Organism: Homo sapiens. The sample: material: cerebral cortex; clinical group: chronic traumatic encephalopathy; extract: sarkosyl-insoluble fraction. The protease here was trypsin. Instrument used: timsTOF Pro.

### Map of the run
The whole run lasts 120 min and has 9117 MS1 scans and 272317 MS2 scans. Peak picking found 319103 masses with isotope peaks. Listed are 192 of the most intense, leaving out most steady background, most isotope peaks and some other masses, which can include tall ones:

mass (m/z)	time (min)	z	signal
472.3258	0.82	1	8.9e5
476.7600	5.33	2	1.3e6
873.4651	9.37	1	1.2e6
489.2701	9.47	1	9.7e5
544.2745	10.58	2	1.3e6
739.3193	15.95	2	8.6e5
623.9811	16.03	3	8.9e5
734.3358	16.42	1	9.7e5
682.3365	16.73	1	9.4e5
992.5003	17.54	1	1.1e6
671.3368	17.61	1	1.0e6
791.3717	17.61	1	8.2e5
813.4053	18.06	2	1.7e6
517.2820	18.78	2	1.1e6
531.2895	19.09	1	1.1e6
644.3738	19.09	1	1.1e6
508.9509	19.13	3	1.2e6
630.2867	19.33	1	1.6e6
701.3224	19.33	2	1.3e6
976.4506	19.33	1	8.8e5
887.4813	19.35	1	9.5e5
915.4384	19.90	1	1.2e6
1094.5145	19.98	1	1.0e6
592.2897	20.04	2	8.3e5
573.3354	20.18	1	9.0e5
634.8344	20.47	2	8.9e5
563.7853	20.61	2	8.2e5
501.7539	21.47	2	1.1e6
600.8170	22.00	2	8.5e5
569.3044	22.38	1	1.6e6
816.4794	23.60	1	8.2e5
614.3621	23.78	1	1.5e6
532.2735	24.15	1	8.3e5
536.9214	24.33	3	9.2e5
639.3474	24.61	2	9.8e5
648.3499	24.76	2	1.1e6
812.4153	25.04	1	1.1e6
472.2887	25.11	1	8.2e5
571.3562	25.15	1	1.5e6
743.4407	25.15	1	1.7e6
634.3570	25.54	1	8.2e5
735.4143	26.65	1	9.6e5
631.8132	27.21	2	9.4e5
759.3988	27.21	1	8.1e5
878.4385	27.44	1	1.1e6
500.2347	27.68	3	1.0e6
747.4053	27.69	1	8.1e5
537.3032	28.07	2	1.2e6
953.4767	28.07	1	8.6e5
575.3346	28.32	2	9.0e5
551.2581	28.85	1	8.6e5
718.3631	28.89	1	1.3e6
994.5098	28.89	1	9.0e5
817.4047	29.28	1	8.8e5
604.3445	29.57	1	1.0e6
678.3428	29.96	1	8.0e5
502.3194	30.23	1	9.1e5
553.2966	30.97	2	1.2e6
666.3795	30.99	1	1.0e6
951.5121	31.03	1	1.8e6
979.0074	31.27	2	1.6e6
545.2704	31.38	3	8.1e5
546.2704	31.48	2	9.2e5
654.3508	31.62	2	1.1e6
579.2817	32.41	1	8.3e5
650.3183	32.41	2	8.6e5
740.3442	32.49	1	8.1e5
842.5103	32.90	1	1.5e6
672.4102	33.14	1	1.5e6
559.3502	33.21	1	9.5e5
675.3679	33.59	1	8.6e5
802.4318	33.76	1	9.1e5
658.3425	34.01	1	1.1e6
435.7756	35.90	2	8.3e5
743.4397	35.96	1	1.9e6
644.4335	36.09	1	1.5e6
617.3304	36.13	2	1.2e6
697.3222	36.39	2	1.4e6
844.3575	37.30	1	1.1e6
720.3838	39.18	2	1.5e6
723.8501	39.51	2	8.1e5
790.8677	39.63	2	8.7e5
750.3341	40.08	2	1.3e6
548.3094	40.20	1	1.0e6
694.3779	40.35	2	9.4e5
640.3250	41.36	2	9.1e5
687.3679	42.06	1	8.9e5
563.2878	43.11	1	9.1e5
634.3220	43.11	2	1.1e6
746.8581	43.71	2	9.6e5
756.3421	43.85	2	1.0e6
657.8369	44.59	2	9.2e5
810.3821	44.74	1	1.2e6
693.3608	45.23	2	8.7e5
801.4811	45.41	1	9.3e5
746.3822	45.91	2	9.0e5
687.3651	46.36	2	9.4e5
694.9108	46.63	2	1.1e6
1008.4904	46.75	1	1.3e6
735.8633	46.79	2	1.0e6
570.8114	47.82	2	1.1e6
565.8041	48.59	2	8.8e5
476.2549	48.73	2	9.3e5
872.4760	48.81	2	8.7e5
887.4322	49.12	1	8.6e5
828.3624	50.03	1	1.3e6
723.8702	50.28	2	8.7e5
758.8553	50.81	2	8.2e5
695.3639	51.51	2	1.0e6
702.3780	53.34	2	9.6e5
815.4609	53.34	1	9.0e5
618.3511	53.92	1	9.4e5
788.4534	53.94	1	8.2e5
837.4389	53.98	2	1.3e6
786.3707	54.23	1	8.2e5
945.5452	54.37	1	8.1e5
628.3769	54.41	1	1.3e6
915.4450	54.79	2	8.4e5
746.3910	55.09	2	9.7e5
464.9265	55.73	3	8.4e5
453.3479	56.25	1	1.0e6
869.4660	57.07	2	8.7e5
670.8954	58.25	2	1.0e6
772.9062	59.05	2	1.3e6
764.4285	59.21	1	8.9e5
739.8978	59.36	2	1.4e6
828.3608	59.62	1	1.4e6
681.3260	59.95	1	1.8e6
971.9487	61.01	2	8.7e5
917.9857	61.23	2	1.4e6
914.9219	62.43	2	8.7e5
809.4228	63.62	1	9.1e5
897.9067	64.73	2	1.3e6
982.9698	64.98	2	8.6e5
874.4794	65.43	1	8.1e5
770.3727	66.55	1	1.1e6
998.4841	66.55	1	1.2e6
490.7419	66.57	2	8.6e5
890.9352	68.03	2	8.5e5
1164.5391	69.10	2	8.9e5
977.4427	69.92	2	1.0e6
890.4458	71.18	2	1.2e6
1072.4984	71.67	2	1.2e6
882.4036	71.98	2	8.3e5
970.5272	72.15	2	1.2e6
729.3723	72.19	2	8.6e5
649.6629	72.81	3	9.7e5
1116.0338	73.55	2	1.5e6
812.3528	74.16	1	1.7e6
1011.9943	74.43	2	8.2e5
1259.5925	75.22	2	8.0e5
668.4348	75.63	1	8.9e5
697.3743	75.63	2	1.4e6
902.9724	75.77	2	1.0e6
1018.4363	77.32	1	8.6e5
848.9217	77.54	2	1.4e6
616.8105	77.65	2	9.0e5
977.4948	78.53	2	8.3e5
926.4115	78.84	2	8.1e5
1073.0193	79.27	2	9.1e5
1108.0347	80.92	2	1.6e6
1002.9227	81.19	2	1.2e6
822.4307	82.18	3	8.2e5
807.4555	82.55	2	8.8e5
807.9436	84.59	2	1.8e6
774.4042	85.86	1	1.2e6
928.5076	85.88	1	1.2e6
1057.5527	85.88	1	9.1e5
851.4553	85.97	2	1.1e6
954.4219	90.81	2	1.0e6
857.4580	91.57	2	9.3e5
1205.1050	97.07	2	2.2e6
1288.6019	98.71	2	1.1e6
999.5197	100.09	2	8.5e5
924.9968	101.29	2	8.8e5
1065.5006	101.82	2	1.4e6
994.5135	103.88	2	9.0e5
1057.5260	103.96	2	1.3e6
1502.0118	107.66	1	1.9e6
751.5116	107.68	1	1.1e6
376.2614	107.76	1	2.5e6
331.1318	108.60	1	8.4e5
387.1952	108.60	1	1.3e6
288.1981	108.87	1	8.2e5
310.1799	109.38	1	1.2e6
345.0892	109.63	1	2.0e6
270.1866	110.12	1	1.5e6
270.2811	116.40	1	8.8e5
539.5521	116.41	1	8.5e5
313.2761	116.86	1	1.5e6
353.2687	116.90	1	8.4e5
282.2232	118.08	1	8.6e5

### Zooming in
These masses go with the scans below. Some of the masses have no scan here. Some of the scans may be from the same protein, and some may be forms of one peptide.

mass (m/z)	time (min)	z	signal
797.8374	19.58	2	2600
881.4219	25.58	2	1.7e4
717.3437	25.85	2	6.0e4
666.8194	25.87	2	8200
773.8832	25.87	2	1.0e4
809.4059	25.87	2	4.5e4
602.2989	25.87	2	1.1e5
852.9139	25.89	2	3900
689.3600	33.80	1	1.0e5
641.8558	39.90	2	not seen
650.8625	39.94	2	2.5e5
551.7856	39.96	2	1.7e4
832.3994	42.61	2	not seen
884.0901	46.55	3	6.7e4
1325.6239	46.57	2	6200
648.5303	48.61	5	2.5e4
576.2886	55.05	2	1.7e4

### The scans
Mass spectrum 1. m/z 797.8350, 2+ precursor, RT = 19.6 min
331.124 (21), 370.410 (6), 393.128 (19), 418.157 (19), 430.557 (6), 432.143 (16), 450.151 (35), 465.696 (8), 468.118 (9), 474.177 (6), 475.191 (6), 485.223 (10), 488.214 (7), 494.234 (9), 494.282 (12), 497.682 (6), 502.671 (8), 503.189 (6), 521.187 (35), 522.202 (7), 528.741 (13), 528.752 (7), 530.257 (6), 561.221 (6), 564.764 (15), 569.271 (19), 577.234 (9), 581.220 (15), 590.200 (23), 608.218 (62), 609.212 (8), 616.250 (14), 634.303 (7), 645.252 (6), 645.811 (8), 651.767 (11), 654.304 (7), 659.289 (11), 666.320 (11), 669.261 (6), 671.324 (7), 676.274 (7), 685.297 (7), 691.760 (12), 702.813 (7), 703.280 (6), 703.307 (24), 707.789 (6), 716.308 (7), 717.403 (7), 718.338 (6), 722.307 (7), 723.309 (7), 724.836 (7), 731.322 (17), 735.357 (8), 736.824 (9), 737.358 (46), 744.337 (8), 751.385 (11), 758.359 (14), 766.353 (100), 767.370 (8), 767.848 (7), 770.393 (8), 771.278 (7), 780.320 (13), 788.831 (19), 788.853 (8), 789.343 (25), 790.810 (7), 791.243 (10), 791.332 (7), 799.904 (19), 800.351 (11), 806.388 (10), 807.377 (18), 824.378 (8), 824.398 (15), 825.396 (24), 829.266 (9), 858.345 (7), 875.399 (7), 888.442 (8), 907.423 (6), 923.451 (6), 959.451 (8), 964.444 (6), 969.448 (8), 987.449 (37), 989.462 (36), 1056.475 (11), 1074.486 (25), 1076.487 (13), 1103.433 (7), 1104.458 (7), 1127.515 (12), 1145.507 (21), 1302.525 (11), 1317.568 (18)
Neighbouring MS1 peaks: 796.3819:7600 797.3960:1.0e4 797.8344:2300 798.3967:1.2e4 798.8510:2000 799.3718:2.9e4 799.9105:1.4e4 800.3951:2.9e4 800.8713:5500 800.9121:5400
Annotated peaks: 393.13 y4 | 450.15 y5 | 521.19 y6 | 608.22 y7 | 771.28 y8 | 666.32 b7 | 737.36 b8 | 824.40 b9 | 987.45 b10 | 494.23 b10(2+) | 1074.49 b11 | 1145.51 b12 | 1317.57 b14 | 659.29 b14(2+) | 702.81 b15(2+) | 731.32 b16(2+) | 432.14 y5-H2O | 590.20 y7-H2O | 806.39 b9-H2O | 969.45 b10-H2O | 485.22 b10-H2O(2+) | 1056.48 b11-H2O | 528.74 b11-H2O(2+) | 1127.52 b12-H2O | 722.31 b16-H2O(2+) | 788.83 p-H2O(2+) | 331.12 int(ASGD)
Likeliest peptide: VVHASGDASYSAGDSGD
Estimated confidence: 0.99
Source protein: Band 4.1-like protein 3 (EPB41L3, Q9Y2J2)

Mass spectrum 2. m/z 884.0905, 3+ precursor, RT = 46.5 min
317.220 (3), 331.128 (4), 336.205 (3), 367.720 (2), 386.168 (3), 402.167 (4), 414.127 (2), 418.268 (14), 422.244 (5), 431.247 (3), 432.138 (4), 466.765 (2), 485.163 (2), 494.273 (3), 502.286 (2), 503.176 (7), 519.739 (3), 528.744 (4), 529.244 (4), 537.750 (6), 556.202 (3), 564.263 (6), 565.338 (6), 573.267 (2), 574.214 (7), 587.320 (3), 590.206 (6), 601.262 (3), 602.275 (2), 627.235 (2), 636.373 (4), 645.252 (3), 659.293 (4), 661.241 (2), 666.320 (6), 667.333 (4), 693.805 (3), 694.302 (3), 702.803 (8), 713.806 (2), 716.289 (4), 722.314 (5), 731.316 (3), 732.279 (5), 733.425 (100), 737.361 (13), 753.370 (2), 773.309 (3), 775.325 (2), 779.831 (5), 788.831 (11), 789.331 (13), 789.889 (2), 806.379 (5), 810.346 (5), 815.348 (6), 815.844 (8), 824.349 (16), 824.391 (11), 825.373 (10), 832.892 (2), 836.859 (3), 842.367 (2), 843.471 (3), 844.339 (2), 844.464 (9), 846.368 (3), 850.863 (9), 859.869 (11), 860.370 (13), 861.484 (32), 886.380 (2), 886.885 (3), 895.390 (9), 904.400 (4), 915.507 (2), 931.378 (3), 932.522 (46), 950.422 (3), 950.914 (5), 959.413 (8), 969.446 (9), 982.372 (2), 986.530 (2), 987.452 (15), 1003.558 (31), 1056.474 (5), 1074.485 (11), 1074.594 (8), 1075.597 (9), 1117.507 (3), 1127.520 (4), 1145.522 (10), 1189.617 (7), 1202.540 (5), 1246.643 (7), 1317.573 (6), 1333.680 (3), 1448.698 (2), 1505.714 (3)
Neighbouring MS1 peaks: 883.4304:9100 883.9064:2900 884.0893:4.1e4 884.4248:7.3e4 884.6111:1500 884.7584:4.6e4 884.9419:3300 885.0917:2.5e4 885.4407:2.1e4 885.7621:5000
Relative to scan 1, this peptide measures about 1055.59 Da heavier. The peaks in common include that scan's b9, b10, b11, b12, b14, b14(2+), b15(2+) and b16(2+). Moved by the same mass: scan 1's y4 to 1448.70 (y15 here), y5 to 1505.71 (y16 here).
Annotated peaks: 317.22 y3 | 418.27 y4 | 565.34 y5 | 636.37 y6 | 733.43 y7 | 861.48 y8 | 431.25 y8(2+) | 932.52 y9 | 466.77 y9(2+) | 1003.56 y10 | 502.29 y10(2+) | 1074.59 y11 | 1189.62 y12 | 1246.64 y13 | 1333.68 y14 | 667.33 y14(2+) | 1448.70 y15 | 1505.71 y16 | 753.37 y16(2+) | 336.21 b3 | 494.27 b5 | 666.32 b7 | 737.36 b8 | 824.39 b9 | 987.45 b10 | 1074.49 b11 | 537.75 b11(2+) | 1145.52 b12 | 573.27 b12(2+) | 1202.54 b13 | 1317.57 b14 | 659.29 b14(2+) | 702.80 b15(2+) | 731.32 b16(2+) | 788.83 b17(2+) | 824.35 b18(2+) | 859.87 b19(2+) | 895.39 b20(2+) | 959.41 b21(2+) | 843.47 y8-H2O | 844.46 y8-NH3 | 422.24 y8-H2O(2+) | 915.51 y9-NH3 | 986.53 y10-NH3 | 806.38 b9-H2O | 969.45 b10-H2O | 1056.47 b11-H2O | 528.74 b11-H2O(2+) | 1127.52 b12-H2O | 564.26 b12-H2O(2+) | 693.81 b15-H2O(2+) | 722.31 b16-H2O(2+) | 779.83 b17-H2O(2+) | 815.35 b18-H2O(2+) | 850.86 b19-H2O(2+) | 886.38 b20-H2O(2+) | 950.42 b21-H2O(2+) | 950.91 b21-NH3(2+) | 331.13 int(ASGD) | 587.32 int(PAFTGI) | 529.24 b11-H2O(2+) M+1 | 694.30 b15-H2O(2+) M+1 | 789.33 b17(2+) M+1 | 815.84 b18-H2O(2+) M+1 | 860.37 b19(2+) M+1 | 886.89 b20-H2O(2+) M+1 | 1075.60 y11 M+1
Likeliest peptide: VVHASGDASYSAGDSGDAAAQPAFTGIK
Estimated confidence: 0.99
Source protein: Band 4.1-like protein 3 (EPB41L3, Q9Y2J2)

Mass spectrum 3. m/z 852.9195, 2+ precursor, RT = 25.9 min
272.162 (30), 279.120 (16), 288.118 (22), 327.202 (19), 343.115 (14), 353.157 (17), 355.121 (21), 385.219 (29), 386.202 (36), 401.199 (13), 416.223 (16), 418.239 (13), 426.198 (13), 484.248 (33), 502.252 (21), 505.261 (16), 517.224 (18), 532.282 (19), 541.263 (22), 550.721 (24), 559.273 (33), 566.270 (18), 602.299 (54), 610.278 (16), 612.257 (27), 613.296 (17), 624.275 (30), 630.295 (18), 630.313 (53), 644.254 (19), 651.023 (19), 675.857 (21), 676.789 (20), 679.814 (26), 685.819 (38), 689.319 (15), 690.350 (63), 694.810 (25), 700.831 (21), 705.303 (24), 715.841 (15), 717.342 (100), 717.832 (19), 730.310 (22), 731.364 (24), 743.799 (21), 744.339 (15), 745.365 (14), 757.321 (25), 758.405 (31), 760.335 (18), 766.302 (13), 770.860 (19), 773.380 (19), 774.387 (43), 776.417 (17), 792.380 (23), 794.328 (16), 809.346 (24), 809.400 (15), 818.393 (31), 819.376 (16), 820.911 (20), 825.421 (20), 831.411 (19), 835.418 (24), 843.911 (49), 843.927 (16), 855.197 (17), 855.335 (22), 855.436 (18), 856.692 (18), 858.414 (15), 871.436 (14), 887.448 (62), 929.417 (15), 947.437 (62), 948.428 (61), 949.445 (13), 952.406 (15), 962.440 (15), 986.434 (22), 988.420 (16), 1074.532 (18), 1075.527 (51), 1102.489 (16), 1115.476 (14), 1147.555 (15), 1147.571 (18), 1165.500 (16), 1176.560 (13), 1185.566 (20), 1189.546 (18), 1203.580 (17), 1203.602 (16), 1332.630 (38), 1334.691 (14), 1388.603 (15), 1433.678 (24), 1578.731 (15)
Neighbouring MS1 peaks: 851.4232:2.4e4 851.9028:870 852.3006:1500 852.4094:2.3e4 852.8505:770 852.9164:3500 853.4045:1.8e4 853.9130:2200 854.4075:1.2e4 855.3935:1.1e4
Annotated peaks: 818.39 y8 | 947.44 y9 | 1075.53 y10 | 1203.58 y12 | 602.30 y12(2+) | 1332.63 y13 | 1433.68 y14 | 717.34 y14(2+) | 809.40 y16(2+) | 272.16 b3 | 502.25 b5 | 559.27 b6 | 630.31 b7 | 758.41 b8 | 887.45 b9 | 630.30 b13(2+) | 1388.60 b14 | 694.81 b14(2+) | 744.34 b15(2+) | 929.42 y9-H2O | 1185.57 y12-H2O | 484.25 b5-H2O | 541.26 b6-H2O | 685.82 b14-H2O(2+) | 770.86 b16-H2O(2+) | 843.91 p-H2O(2+) | 288.12 int(TEG) | 386.20 int(EGAK)
Likeliest peptide: SALTEGAKEEGGEEVAK
Estimated confidence: 0.99
Source protein: Band 4.1-like protein 3 (EPB41L3, Q9Y2J2)

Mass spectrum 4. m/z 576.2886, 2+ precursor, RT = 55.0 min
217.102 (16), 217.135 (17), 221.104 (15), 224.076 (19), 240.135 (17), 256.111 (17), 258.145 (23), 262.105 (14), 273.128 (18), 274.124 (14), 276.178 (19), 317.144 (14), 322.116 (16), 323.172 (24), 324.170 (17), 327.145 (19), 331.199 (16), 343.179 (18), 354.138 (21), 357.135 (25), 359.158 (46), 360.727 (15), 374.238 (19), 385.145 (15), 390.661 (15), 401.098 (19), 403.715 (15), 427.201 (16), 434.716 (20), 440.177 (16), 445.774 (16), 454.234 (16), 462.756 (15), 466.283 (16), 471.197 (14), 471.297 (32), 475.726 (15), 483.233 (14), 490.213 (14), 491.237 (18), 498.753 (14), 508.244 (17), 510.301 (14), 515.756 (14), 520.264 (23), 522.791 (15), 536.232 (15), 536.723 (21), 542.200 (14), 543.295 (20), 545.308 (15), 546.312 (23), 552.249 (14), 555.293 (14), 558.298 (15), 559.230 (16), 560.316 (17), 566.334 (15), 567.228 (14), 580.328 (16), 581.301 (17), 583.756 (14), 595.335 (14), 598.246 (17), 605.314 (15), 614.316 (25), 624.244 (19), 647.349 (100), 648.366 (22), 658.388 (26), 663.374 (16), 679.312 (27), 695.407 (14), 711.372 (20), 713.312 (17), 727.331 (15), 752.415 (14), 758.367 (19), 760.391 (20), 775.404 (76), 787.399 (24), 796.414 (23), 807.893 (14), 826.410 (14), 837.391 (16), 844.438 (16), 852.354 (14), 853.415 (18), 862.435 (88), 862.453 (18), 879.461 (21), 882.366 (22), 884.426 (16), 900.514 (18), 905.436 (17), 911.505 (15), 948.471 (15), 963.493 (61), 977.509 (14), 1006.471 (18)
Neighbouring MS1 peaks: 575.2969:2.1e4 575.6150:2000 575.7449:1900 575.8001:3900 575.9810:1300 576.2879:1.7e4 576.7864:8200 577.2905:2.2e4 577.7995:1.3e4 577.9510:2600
Annotated peaks: 374.24 y3 | 560.32 y4 | 647.35 y5 | 775.40 y6 | 862.44 y7 | 963.49 y8 | 258.15 y2-NH3 | 543.30 y4-NH3 | 844.44 y7-H2O | 359.16 b4-H2O | 317.14 int(TSQ)
Likeliest peptide: TSTSQSWVQK
Estimated confidence: 0.99
Source protein: Band 4.1-like protein 3 (EPB41L3, Q9Y2J2)

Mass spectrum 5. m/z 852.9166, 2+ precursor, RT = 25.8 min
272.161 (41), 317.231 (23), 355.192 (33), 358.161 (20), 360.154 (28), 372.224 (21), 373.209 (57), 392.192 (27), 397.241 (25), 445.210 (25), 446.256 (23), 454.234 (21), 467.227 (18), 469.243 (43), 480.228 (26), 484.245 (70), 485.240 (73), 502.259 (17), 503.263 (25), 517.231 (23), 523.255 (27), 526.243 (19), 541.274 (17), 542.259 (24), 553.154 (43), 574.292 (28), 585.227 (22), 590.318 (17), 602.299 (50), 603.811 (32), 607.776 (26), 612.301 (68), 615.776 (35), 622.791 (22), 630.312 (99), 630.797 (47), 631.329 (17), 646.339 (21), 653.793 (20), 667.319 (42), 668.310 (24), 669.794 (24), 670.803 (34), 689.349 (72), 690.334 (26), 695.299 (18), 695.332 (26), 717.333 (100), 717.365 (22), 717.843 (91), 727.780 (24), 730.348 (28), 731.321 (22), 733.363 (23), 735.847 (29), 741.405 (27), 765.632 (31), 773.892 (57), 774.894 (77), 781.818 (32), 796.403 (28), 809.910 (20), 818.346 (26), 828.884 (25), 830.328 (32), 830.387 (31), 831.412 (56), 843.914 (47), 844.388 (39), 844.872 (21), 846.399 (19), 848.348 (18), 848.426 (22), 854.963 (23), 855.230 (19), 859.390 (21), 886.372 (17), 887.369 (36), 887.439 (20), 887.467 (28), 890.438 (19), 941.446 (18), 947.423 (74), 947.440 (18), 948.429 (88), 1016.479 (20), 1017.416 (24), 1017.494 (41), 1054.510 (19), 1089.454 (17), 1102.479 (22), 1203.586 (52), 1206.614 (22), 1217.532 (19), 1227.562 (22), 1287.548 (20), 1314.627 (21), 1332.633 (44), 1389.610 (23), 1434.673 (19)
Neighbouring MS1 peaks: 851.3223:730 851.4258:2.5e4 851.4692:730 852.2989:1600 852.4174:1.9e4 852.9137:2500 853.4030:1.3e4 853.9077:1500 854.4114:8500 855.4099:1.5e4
The same precursor as scan 3 and at about the same time. Shared peaks include that scan's b5, b7, b9, y9, y12, y12(2+), y13 and y14(2+).
Annotated peaks: 446.26 y4 | 689.35 y7 | 947.44 y9 | 1203.59 y12 | 602.30 y12(2+) | 1332.63 y13 | 717.33 y14(2+) | 773.89 y15(2+) | 272.16 b3 | 373.21 b4 | 502.26 b5 | 630.31 b7 | 887.44 b9 | 1016.48 b10 | 1314.63 y13-H2O | 355.19 b4-H2O | 484.25 b5-H2O | 612.30 b7-H2O | 735.85 b15-NH3(2+) | 843.91 p-H2O(2+) | 844.39 p-NH3(2+) | 358.16 int(EEV)
Likeliest peptide: SALTEGAKEEGGEEVAK
Estimated confidence: 0.99
Source protein: Band 4.1-like protein 3 (EPB41L3, Q9Y2J2)

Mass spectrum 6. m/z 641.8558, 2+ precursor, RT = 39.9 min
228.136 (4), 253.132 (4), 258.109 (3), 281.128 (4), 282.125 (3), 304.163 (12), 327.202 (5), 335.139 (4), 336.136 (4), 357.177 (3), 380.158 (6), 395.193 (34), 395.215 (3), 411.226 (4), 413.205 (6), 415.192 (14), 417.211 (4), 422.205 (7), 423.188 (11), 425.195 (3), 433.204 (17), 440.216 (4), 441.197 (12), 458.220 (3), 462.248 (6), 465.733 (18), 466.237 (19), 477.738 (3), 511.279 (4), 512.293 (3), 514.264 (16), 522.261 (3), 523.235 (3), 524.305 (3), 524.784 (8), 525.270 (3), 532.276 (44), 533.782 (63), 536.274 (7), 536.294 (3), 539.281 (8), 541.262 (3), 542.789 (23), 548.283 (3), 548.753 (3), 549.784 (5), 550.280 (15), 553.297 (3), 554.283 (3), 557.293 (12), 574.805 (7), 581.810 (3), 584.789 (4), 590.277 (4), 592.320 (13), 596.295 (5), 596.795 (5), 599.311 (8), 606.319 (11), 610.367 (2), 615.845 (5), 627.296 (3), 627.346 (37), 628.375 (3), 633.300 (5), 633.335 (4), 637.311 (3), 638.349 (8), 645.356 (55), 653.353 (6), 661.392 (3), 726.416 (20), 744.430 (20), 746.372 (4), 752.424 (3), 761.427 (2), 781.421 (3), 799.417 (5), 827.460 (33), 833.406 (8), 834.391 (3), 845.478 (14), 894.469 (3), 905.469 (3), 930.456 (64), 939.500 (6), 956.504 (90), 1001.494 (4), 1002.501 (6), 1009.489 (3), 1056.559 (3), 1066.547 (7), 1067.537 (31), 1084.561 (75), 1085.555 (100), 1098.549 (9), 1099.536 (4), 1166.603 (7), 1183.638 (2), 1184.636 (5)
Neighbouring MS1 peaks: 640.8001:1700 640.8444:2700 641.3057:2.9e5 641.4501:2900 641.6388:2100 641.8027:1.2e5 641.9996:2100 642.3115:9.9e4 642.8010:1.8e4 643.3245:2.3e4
Annotated peaks: 304.16 y2 | 433.20 y3 | 532.28 y4 | 645.36 y5 | 744.43 y6 | 827.46 y7 | 956.50 y8 | 1084.56 y9 | 542.79 y9(2+) | 1183.64 y10 | 592.32 y10(2+) | 327.20 b3 | 539.28 b5 | 638.35 b6 | 415.19 y3-H2O | 514.26 y4-H2O | 627.35 y5-H2O | 726.42 y6-H2O | 1066.55 y9-H2O | 1067.54 y9-NH3 | 533.78 y9-H2O(2+) | 1166.60 y10-NH3 | 522.26 b5-NH3 | 633.34 p-NH3(2+) | 228.14 int(VQ) | 258.11 int(QE) | 357.18 int(VQE) | 440.22 int(VQET(-h2o)) | 1085.56 y9 M+1
Likeliest peptide: VVQET(-h2o)VLVEER
Estimated confidence: 0.25
Alternatives: VVQETVLVE(-h2o)ER (prob. 0.20); VVQE(-h2o)TVLVEER (prob. 0.15)
Source protein: Band 4.1-like protein 3 (EPB41L3, Q9Y2J2), if the peptide is right

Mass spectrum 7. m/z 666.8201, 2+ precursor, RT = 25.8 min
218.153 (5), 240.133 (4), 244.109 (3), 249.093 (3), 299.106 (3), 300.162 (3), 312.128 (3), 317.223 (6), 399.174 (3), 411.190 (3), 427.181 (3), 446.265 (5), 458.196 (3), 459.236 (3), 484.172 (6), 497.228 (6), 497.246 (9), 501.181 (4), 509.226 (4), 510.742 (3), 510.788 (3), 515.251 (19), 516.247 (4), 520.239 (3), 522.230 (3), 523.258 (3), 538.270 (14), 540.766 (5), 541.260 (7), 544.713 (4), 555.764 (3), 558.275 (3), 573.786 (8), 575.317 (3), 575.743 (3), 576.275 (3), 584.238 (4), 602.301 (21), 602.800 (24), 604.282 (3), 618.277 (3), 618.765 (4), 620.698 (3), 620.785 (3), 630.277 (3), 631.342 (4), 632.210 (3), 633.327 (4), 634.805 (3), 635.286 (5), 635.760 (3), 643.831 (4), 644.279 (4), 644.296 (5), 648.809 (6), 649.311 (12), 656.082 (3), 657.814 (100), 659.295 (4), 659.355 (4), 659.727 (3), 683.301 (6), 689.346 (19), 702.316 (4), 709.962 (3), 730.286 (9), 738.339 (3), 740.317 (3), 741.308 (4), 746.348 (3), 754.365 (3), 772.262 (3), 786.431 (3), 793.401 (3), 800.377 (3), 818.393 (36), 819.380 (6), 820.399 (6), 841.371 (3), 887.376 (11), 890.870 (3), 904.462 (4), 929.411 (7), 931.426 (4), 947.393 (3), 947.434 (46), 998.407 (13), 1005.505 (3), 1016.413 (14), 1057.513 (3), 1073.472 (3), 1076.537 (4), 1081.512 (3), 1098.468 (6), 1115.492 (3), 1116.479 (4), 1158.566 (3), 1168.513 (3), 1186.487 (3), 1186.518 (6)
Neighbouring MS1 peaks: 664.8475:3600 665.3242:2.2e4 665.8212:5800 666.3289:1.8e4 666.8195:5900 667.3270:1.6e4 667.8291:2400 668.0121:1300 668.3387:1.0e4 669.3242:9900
Compared with scan 5, the neutral mass is about 372.19 Da lighter. The two peak together, so the shorter may have broken off the longer in the ion source. The peaks in common include scan 5's y4, y7, y9 and y12(2+). Shifted by that mass: scan 5's b9 to 515.25 (b5 here), b10 to 644.30 (b6 here).
Annotated peaks: 218.15 y2 | 317.22 y3 | 446.27 y4 | 575.32 y5 | 689.35 y7 | 818.39 y8 | 947.43 y9 | 538.27 y10(2+) | 573.79 y11(2+) | 602.30 y12(2+) | 515.25 b5 | 644.30 b6 | 887.38 b9 | 1016.41 b10 | 1115.49 b11 | 1186.52 b12 | 558.28 y5-NH3 | 800.38 y8-H2O | 929.41 y9-H2O | 1057.51 y10-H2O | 497.23 b5-H2O | 683.30 b7-H2O | 740.32 b8-H2O | 741.31 b8-NH3 | 998.41 b10-H2O | 1098.47 b11-NH3 | 1168.51 b12-H2O | 657.81 p-H2O(2+) | 602.80 y12(2+) M+1
Likeliest peptide: EGAKEEGGEEVAK
Estimated confidence: 0.99
Source protein: Band 4.1-like protein 3 (EPB41L3, Q9Y2J2)

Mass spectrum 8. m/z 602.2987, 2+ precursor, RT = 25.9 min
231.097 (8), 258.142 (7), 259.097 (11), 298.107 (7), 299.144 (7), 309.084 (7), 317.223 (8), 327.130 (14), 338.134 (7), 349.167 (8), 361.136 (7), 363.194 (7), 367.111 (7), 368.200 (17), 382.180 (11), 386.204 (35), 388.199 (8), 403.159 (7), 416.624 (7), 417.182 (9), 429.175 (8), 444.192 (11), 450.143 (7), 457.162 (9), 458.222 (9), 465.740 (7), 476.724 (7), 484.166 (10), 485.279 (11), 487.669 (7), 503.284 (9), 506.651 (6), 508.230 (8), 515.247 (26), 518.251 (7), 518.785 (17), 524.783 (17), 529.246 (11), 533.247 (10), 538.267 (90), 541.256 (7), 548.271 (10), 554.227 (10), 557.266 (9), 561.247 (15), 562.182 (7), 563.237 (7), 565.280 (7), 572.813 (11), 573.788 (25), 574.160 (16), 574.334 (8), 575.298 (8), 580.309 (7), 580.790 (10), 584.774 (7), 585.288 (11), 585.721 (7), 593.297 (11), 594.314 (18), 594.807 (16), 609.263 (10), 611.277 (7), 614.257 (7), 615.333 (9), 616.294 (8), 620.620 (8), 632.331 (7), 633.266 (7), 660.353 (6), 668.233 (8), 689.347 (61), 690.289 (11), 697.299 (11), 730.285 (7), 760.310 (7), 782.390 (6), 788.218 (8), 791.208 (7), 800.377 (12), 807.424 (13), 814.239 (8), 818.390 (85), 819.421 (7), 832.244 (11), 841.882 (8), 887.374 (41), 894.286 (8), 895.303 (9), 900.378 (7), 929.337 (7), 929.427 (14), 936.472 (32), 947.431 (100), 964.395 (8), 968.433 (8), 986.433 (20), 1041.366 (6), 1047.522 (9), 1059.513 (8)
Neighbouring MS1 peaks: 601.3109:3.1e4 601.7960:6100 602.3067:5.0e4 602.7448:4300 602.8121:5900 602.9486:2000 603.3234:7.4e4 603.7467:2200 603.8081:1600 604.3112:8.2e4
Compared with scan 7, the neutral mass is about 129.04 Da lighter. The peaks in common include scan 7's y7, y8, y9, y10(2+) and y11(2+). Moved by the same mass: that scan's b5 to 386.20 (b4 here), b6 to 515.25 (b5 here), b10 to 887.37 (b9 here), b11 to 986.43 (b10 here).
Annotated peaks: 575.30 y5 | 632.33 y6 | 689.35 y7 | 818.39 y8 | 947.43 y9 | 538.27 y10(2+) | 573.79 y11(2+) | 386.20 b4 | 515.25 b5 | 887.37 b9 | 444.19 b9(2+) | 986.43 b10 | 529.25 b11(2+) | 800.38 y8-H2O | 929.43 y9-H2O | 565.28 y11-NH3(2+) | 611.28 b7-H2O | 968.43 b10-H2O | 593.30 p-H2O(2+) | 458.22 int(AKEE)
Likeliest peptide: GAKEEGGEEVAK
Estimated confidence: 0.99
Source protein: Band 4.1-like protein 3 (EPB41L3, Q9Y2J2)

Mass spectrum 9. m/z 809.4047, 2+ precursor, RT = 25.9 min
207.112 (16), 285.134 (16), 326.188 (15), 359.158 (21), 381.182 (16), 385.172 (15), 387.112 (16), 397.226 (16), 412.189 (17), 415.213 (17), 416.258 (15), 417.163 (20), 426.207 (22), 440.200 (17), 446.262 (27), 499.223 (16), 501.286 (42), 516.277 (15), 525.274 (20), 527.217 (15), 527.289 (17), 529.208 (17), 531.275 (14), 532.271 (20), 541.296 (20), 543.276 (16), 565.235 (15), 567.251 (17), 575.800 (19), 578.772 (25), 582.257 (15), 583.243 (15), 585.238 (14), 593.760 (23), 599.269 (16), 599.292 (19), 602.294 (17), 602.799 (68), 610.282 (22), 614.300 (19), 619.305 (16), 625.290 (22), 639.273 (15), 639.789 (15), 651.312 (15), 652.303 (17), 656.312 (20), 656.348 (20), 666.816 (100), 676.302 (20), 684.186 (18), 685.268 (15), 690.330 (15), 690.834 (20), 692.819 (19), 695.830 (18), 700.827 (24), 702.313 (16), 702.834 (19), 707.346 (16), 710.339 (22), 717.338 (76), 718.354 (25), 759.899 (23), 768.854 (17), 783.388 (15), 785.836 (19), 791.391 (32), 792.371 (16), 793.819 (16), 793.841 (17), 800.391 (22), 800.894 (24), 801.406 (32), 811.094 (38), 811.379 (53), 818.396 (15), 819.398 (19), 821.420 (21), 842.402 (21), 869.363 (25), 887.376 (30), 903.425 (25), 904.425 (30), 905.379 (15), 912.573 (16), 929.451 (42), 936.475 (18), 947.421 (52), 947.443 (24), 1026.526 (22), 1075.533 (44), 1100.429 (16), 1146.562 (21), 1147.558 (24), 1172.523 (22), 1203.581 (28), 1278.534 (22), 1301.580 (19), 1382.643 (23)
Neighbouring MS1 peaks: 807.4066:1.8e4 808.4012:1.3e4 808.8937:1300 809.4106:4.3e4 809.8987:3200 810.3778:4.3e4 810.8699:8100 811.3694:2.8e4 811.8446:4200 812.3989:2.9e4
Compared with scan 5, the neutral mass is about 87.02 Da lighter. The two peak together, so the shorter may have broken off the longer in the ion source. Recurring here: scan 5's y4, y9, y12, y12(2+) and y14(2+). Moved by the same mass: scan 5's b7 to 543.28 (b6 here), b10 to 929.45 (b9 here).
Annotated peaks: 446.26 y4 | 818.40 y8 | 947.42 y9 | 1075.53 y10 | 1146.56 y11 | 1203.58 y12 | 602.29 y12(2+) | 666.82 y13(2+) | 717.34 y14(2+) | 415.21 b4 | 543.28 b6 | 929.45 b9 | 1172.52 b12 | 1301.58 b13 | 700.83 b14(2+) | 525.27 b6-H2O | 783.39 b8-NH3 | 1382.64 b14-H2O | 800.39 p-H2O(2+) | 800.89 p-NH3(2+) | 1147.56 y11 M+1
Likeliest peptide: ALTEGAKEEGGEEVAK
Estimated confidence: 0.99
Source protein: Band 4.1-like protein 3 (EPB41L3, Q9Y2J2)

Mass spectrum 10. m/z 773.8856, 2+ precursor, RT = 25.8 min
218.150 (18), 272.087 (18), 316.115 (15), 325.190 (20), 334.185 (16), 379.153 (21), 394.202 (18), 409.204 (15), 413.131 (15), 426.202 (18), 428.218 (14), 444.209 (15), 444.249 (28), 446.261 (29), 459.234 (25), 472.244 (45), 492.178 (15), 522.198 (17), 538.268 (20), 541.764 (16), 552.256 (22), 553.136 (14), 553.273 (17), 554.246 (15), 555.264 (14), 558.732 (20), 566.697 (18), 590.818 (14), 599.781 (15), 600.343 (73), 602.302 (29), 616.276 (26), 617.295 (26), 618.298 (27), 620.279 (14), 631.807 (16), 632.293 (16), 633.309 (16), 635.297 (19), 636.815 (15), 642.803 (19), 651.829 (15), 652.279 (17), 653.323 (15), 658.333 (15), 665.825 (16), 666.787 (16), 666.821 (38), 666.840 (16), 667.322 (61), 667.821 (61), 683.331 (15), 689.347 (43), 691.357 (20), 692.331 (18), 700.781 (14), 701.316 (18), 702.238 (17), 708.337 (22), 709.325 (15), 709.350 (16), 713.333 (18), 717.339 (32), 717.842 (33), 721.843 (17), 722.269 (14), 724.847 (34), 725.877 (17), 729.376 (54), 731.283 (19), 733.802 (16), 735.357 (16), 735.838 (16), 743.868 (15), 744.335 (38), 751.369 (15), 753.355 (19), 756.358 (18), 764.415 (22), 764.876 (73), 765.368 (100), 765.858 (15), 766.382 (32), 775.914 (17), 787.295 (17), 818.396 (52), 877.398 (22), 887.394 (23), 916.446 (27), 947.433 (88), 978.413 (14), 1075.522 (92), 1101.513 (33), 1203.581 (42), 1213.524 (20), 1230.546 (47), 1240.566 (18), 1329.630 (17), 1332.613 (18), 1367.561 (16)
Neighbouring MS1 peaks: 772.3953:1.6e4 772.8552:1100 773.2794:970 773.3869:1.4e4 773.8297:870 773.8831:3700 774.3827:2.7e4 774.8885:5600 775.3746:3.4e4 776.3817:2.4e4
Against scan 9, the neutral mass is about 71.04 Da lighter. The two peak together, so the shorter may have broken off the longer in the ion source. Shared peaks include that scan's y4, y8, y9, y10, y12, y12(2+), y13(2+) and y14(2+). Moved by the same mass: that scan's b6 to 472.24 (b5 here), b13 to 1230.55 (b12 here).
Annotated peaks: 218.15 y2 | 446.26 y4 | 689.35 y7 | 818.40 y8 | 947.43 y9 | 1075.52 y10 | 538.27 y10(2+) | 1203.58 y12 | 602.30 y12(2+) | 1332.61 y13 | 666.82 y13(2+) | 717.34 y14(2+) | 472.24 b5 | 600.34 b6 | 729.38 b7 | 1101.51 b11 | 1230.55 b12 | 1329.63 b13 | 708.34 y14-H2O(2+) | 1213.52 b12-NH3 | 692.33 b14-NH3(2+) | 444.25 a5 | 764.88 p-H2O(2+) | 765.37 p-NH3(2+) | 316.12 int(EEG) | 444.21 int(KEEG) | 667.32 y13(2+) M+1 | 667.82 y13(2+) M+2 | 717.84 y14(2+) M+1
Likeliest peptide: LTEGAKEEGGEEVAK
Estimated confidence: 0.99
Source protein: Band 4.1-like protein 3 (EPB41L3, Q9Y2J2)

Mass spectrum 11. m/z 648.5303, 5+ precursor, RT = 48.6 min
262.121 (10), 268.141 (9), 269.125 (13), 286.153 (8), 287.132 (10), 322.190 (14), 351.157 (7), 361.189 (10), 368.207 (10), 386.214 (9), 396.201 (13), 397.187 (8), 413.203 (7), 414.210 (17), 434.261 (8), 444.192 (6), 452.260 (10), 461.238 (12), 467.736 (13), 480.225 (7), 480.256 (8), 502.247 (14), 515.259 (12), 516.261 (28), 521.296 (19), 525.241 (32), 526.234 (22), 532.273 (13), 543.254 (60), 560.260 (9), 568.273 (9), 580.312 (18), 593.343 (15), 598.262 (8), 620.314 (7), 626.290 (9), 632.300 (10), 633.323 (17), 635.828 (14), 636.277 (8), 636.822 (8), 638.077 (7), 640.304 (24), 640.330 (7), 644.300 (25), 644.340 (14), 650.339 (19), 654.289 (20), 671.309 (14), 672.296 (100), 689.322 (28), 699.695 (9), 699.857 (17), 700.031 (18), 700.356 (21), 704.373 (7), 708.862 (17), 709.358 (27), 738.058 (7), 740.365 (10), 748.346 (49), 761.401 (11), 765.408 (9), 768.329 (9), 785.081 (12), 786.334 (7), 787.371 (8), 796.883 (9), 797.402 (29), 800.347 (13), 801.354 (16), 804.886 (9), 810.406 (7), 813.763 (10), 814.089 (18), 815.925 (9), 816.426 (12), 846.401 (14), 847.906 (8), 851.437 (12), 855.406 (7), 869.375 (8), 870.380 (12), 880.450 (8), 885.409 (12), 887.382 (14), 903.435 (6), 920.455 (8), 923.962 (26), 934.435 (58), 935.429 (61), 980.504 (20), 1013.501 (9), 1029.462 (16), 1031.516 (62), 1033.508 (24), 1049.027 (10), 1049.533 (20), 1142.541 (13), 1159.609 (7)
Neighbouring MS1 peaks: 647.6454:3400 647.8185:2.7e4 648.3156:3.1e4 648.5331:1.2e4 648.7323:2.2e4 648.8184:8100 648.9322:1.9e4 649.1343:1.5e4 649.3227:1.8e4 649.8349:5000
Annotated peaks: 434.26 y4 | 521.30 y5 | 650.34 y6 | 797.40 y7 | 467.74 y8(2+) | 1031.52 y9 | 516.26 y9(2+) | 1159.61 y10 | 580.31 y10(2+) | 644.34 y11(2+) | 708.86 y12(2+) | 765.41 y13(2+) | 815.93 y14(2+) | 880.45 y15(2+) | 923.96 y16(2+) | 980.50 y17(2+) | 1049.03 y18(2+) | 699.70 y18(3+) | 813.76 y22(3+) | 286.15 b2 | 414.21 b3 | 543.25 b4 | 672.30 b5 | 800.35 b6 | 887.38 b7 | 444.19 b7(2+) | 1029.46 b9 | 1142.54 b10 | 640.30 b11(2+) | 740.37 b13(2+) | 804.89 b14(2+) | 855.41 b15(2+) | 1013.50 y9-H2O | 635.83 y11-NH3(2+) | 699.86 y12-H2O(2+) | 700.36 y12-NH3(2+) | 268.14 b2-H2O | 269.13 b2-NH3 | 396.20 b3-H2O | 397.19 b3-NH3 | 525.24 b4-H2O | 526.23 b4-NH3 | 654.29 b5-H2O | 869.38 b7-H2O | 846.40 b15-H2O(2+) | 903.44 b16-NH3(2+) | 386.21 a3 | 515.26 a4 | 644.30 a5 | 810.41 p(4+) | 322.19 int(AIH) | 598.26 int(PHFES) | 700.03 y18(3+) M+1 | 709.36 y12(2+) M+1 | 816.43 y14(2+) M+1 | 1049.53 y18(2+) M+1
Likeliest peptide: ERQEEQSAAIHISETLEQKPHFESSTVK
Estimated confidence: 0.99
Source protein: Band 4.1-like protein 3 (EPB41L3, Q9Y2J2)
Likely co-fragmented peptide: FNVWDTAGQEK/2 at m/z 647.81, with 262.12 b2 | 361.19 b3 | 461.24 y4 | 532.27 y5 | 633.32 y6 | 748.35 y7

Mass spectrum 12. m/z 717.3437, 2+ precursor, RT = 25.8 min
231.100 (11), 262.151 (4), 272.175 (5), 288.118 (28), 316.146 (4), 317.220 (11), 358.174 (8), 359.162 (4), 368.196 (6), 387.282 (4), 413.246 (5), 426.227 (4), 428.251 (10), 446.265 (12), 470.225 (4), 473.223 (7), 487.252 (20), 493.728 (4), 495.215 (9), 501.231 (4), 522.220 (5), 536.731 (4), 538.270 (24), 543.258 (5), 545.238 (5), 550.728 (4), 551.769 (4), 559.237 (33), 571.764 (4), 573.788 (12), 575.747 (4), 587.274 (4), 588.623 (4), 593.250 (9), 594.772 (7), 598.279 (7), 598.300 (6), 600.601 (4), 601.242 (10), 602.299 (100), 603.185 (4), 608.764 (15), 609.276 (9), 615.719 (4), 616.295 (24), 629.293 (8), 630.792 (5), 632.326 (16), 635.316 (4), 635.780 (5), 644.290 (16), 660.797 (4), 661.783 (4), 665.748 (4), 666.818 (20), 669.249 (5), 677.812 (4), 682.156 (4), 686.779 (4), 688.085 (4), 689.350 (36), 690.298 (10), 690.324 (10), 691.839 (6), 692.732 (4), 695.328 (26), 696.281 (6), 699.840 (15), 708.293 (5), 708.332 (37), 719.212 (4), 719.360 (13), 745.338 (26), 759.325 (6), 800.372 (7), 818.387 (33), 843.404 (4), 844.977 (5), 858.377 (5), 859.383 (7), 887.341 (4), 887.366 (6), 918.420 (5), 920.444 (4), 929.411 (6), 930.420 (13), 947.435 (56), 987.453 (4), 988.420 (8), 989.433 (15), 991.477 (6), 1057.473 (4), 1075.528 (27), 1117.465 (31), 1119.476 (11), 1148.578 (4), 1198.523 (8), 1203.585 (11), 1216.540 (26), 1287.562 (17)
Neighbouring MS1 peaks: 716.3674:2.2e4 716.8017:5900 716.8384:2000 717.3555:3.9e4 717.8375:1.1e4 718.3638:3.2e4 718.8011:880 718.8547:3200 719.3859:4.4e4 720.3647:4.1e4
Against scan 7, this peptide measures about 101.05 Da heavier. Shared peaks include scan 7's y3, y4, y7, y8, y9, y10(2+), y11(2+) and y12(2+). Moved by the same mass: that scan's b5 to 616.30 (b6 here), b6 to 745.34 (b7 here), b9 to 988.42 (b10 here), b10 to 1117.47 (b11 here), b11 to 1216.54 (b12 here).
Annotated peaks: 317.22 y3 | 446.27 y4 | 632.33 y6 | 689.35 y7 | 818.39 y8 | 947.44 y9 | 1075.53 y10 | 538.27 y10(2+) | 573.79 y11(2+) | 1203.59 y12 | 602.30 y12(2+) | 666.82 y13(2+) | 231.10 b2 | 288.12 b3 | 359.16 b4 | 487.25 b5 | 616.30 b6 | 745.34 b7 | 859.38 b9 | 988.42 b10 | 1117.47 b11 | 559.24 b11(2+) | 1216.54 b12 | 608.76 b12(2+) | 1287.56 b13 | 644.29 b13(2+) | 428.25 y4-H2O | 800.37 y8-H2O | 929.41 y9-H2O | 930.42 y9-NH3 | 470.23 b5-NH3 | 598.28 b6-H2O | 550.73 b11-NH3(2+) | 1198.52 b12-H2O | 635.78 b13-NH3(2+) | 708.33 p-H2O(2+)
Likeliest peptide: TEGAKEEGGEEVAK
Estimated confidence: 0.99
Source protein: Band 4.1-like protein 3 (EPB41L3, Q9Y2J2)

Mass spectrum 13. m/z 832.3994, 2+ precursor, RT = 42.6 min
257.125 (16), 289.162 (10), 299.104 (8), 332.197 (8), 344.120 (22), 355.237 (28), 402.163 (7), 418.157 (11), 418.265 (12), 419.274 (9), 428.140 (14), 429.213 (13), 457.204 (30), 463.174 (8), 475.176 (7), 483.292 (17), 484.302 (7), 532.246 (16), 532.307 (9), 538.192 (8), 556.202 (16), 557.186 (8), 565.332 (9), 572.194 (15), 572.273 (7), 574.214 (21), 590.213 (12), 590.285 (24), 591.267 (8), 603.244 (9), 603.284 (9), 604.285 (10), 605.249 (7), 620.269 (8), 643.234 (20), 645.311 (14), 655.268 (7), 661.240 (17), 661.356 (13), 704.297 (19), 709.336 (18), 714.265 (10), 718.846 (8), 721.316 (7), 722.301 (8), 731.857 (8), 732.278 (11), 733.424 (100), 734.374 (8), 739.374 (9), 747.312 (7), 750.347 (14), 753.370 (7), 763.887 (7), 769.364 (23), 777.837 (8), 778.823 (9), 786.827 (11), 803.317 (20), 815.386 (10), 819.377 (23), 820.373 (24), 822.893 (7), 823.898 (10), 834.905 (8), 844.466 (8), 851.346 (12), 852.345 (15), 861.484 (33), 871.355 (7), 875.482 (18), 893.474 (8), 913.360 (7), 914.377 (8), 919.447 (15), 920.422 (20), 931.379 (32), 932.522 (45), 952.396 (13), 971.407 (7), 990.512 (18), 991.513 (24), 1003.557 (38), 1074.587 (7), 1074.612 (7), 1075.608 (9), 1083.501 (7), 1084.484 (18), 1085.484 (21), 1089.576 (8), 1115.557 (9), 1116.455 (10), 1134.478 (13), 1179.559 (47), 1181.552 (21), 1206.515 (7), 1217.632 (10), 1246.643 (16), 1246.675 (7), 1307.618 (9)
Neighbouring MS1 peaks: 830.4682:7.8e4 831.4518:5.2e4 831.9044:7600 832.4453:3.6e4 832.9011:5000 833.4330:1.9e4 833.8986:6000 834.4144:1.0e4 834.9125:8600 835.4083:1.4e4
Against scan 2, this peptide measures about 986.47 Da lighter. Recurring here: scan 2's y5, y7, y8, y9, y10, y11, y13 and y16(2+).
Annotated peaks: 418.27 y4 | 565.33 y5 | 733.42 y7 | 861.48 y8 | 932.52 y9 | 1003.56 y10 | 1074.59 y11 | 1246.64 y13 | 753.37 y16(2+) | 418.16 b5 | 475.18 b6 | 590.21 b7 | 661.24 b8 | 732.28 b9 | 803.32 b10 | 931.38 b11 | 844.47 y8-NH3 | 572.19 b7-H2O | 643.23 b8-H2O | 714.27 b9-H2O | 913.36 b11-H2O | 823.90 p-NH3(2+)
Likeliest peptide: SAGDSGDAAAQPAFTGIK
Estimated confidence: 0.99
Source protein: Band 4.1-like protein 3 (EPB41L3, Q9Y2J2)

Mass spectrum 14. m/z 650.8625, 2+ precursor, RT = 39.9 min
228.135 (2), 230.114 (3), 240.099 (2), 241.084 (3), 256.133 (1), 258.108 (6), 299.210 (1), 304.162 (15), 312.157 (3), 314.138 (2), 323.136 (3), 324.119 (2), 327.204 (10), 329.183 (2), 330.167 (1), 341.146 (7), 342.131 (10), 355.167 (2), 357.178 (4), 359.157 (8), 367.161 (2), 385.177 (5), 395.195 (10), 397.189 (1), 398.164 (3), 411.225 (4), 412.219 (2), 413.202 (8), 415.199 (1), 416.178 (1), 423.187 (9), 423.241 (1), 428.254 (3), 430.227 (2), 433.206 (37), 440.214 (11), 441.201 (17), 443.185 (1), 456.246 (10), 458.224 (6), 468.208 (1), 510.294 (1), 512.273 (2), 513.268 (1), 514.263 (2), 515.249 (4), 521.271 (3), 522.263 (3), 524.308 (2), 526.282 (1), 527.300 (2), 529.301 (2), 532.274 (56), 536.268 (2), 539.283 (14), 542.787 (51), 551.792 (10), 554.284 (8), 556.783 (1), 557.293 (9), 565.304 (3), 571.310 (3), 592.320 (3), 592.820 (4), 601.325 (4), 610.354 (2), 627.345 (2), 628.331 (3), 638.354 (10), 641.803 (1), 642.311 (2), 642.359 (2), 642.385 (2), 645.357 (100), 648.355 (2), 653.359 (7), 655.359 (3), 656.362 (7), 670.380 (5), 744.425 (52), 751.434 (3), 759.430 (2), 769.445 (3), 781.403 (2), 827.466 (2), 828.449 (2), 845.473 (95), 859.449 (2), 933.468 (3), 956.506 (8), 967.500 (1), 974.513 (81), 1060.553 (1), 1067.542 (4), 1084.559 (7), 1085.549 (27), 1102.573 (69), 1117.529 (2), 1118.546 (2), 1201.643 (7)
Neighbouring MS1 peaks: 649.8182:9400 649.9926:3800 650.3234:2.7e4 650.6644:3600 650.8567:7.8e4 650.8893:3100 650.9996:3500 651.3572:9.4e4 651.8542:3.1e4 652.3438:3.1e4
Annotated peaks: 304.16 y2 | 433.21 y3 | 532.27 y4 | 645.36 y5 | 744.43 y6 | 845.47 y7 | 423.24 y7(2+) | 974.51 y8 | 1102.57 y9 | 551.79 y9(2+) | 1201.64 y10 | 601.33 y10(2+) | 327.20 b3 | 456.25 b4 | 557.29 b5 | 656.36 b6 | 769.45 b7 | 416.18 y3-NH3 | 514.26 y4-H2O | 515.25 y4-NH3 | 627.35 y5-H2O | 628.33 y5-NH3 | 827.47 y7-H2O | 828.45 y7-NH3 | 956.51 y8-H2O | 1084.56 y9-H2O | 1085.55 y9-NH3 | 542.79 y9-H2O(2+) | 592.32 y10-H2O(2+) | 539.28 b5-H2O | 638.35 b6-H2O | 751.43 b7-H2O | 299.21 a3 | 428.25 a4 | 529.30 a5 | 228.14 int(VQ) | 230.11 int(QE-CO) | 240.10 int(QE-H2O) | 258.11 int(QE) | 312.16 int(ETV-H2O) | 330.17 int(ETV) | 341.15 int(QET-H2O) | 357.18 int(VQE) | 359.16 int(QET) | 458.22 int(VQET) | 592.82 y10-H2O(2+) M+1
Likeliest peptide: VVQETVLVEER
Estimated confidence: 0.99
Source protein: Band 4.1-like protein 3 (EPB41L3, Q9Y2J2)

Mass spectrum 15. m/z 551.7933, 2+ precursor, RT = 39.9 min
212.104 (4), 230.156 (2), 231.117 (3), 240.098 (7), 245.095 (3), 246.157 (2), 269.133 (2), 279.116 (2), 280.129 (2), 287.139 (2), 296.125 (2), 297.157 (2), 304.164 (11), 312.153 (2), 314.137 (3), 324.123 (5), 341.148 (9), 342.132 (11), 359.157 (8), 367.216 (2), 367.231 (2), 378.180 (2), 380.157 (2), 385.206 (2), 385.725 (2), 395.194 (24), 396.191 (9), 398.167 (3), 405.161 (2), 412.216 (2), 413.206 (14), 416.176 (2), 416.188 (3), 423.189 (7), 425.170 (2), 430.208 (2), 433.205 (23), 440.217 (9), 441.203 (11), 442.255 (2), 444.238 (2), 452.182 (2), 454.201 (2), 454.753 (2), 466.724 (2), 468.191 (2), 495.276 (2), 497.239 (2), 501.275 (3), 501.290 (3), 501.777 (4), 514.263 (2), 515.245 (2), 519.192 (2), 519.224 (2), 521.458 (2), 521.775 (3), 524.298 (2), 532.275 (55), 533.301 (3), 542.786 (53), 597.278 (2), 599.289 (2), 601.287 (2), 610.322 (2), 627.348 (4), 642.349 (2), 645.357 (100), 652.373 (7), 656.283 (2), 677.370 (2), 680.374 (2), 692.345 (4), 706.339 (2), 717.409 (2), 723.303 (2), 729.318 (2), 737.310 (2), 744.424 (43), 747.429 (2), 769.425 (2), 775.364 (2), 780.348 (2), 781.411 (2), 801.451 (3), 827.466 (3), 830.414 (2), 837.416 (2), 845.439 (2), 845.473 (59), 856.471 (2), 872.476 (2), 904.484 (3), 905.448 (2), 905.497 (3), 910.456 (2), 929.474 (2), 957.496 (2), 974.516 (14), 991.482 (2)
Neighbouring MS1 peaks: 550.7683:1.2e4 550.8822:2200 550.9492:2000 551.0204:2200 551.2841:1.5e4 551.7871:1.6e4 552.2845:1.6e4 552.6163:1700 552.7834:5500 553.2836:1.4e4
Compared with scan 14, the neutral mass is about 198.14 Da lighter. The peaks in common include that scan's y2, y3, y4, y5, y6, y7 and y8. Moved by the same mass: that scan's b5 to 359.16 (b3 here).
Annotated peaks: 304.16 y2 | 433.21 y3 | 532.28 y4 | 645.36 y5 | 744.42 y6 | 845.47 y7 | 974.52 y8 | 359.16 b3 | 287.14 y2-NH3 | 416.18 y3-NH3 | 514.26 y4-H2O | 515.25 y4-NH3 | 627.35 y5-H2O | 827.47 y7-H2O | 957.50 y8-NH3 | 240.10 b2-H2O | 341.15 b3-H2O | 342.13 b3-NH3 | 440.22 b4-H2O | 441.20 b4-NH3 | 652.37 b6-H2O | 781.41 b7-H2O | 910.46 b8-H2O | 542.79 p-H2O(2+)
Likeliest peptide: QETVLVEER
Estimated confidence: 0.99
Source protein: Band 4.1-like protein 3 (EPB41L3, Q9Y2J2)

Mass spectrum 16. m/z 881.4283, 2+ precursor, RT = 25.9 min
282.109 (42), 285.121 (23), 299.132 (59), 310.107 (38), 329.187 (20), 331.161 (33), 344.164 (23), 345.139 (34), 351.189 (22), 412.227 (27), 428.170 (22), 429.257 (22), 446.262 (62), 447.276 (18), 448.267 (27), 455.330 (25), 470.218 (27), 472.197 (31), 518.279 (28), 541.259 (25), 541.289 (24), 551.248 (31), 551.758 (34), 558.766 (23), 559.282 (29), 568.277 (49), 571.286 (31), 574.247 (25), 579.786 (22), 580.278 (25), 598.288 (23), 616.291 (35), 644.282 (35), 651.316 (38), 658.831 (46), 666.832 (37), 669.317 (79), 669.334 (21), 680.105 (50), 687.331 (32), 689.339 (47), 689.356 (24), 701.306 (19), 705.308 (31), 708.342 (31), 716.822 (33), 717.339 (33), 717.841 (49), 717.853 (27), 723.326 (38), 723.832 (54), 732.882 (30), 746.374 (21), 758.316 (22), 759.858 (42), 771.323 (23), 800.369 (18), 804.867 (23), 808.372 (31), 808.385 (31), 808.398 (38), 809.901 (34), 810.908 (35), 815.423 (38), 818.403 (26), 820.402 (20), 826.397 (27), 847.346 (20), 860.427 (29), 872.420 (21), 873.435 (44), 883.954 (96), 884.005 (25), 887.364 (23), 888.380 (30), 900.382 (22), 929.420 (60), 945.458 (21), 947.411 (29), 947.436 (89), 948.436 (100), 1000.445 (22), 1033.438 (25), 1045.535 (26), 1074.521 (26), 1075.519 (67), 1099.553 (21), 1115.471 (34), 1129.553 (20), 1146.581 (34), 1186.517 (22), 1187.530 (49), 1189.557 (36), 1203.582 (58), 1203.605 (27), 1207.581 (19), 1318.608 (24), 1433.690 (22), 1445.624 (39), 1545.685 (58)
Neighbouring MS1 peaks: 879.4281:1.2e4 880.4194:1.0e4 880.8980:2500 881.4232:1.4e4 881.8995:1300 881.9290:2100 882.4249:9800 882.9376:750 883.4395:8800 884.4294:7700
Compared with scan 3, this peptide measures about 57.02 Da heavier. Shared peaks include that scan's y8, y9, y10, y12, y14 and y14(2+). Moved by the same mass: scan 3's b3 to 329.19 (b4 here), b5 to 559.28 (b6 here), b6 to 616.29 (b7 here), b7 to 687.33 (b8 here), b8 to 815.42 (b9 here).
Annotated peaks: 446.26 y4 | 689.34 y7 | 818.40 y8 | 947.44 y9 | 1075.52 y10 | 1146.58 y11 | 1203.58 y12 | 1433.69 y14 | 717.34 y14(2+) | 329.19 b4 | 559.28 b6 | 616.29 b7 | 687.33 b8 | 815.42 b9 | 1187.53 b13 | 1445.62 b15 | 723.33 b15(2+) | 808.37 b17(2+) | 800.37 y8-H2O | 929.42 y9-H2O | 1129.55 y11-NH3 | 708.34 y14-H2O(2+) | 412.23 b5-H2O | 541.26 b6-H2O | 598.29 b7-H2O | 669.32 b8-H2O | 872.42 p-H2O(2+) | 717.84 y14(2+) M+1 | 723.83 b15(2+) M+1 | 948.44 y9 M+1
Likeliest peptide: GSALTEGAKEEGGEEVAK
Estimated confidence: 0.99
Source protein: Band 4.1-like protein 3 (EPB41L3, Q9Y2J2)

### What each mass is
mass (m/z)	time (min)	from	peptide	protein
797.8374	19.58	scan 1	VVHASGDASYSAGDSGD	EPB41L3
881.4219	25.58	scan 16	GSALTEGAKEEGGEEVAK	EPB41L3
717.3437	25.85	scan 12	TEGAKEEGGEEVAK	EPB41L3
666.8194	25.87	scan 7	EGAKEEGGEEVAK	EPB41L3
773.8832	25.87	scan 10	LTEGAKEEGGEEVAK	EPB41L3
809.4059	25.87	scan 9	ALTEGAKEEGGEEVAK	EPB41L3
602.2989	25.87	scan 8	GAKEEGGEEVAK	EPB41L3
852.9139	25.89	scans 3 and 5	SALTEGAKEEGGEEVAK	EPB41L3
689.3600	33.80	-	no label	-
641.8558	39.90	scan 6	VVQET(-h2o)VLVEER (only a guess)	EPB41L3, if the peptide is right
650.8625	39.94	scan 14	VVQETVLVEER	EPB41L3
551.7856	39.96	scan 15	QETVLVEER	EPB41L3
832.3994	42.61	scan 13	SAGDSGDAAAQPAFTGIK	EPB41L3
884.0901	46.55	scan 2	VVHASGDASYSAGDSGDAAAQPAFTGIK	EPB41L3
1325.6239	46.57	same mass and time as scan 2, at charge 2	VVHASGDASYSAGDSGDAAAQPAFTGIK	EPB41L3
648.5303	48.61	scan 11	ERQEEQSAAIHISETLEQKPHFESSTVK	EPB41L3
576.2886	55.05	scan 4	TSTSQSWVQK	EPB41L3

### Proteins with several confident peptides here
- Scans 1, 2, 3, 4, 5, 7, 8, 9, 10, 11, 12, 13, 14, 15 and 16: 14 peptides of Band 4.1-like protein 3 (EPB41L3, Q9Y2J2). These scans cover residues 816-825, 851-861, 863-890, 894-911 and 925-952 of its 1087 residues. Scan 6 may belong here too.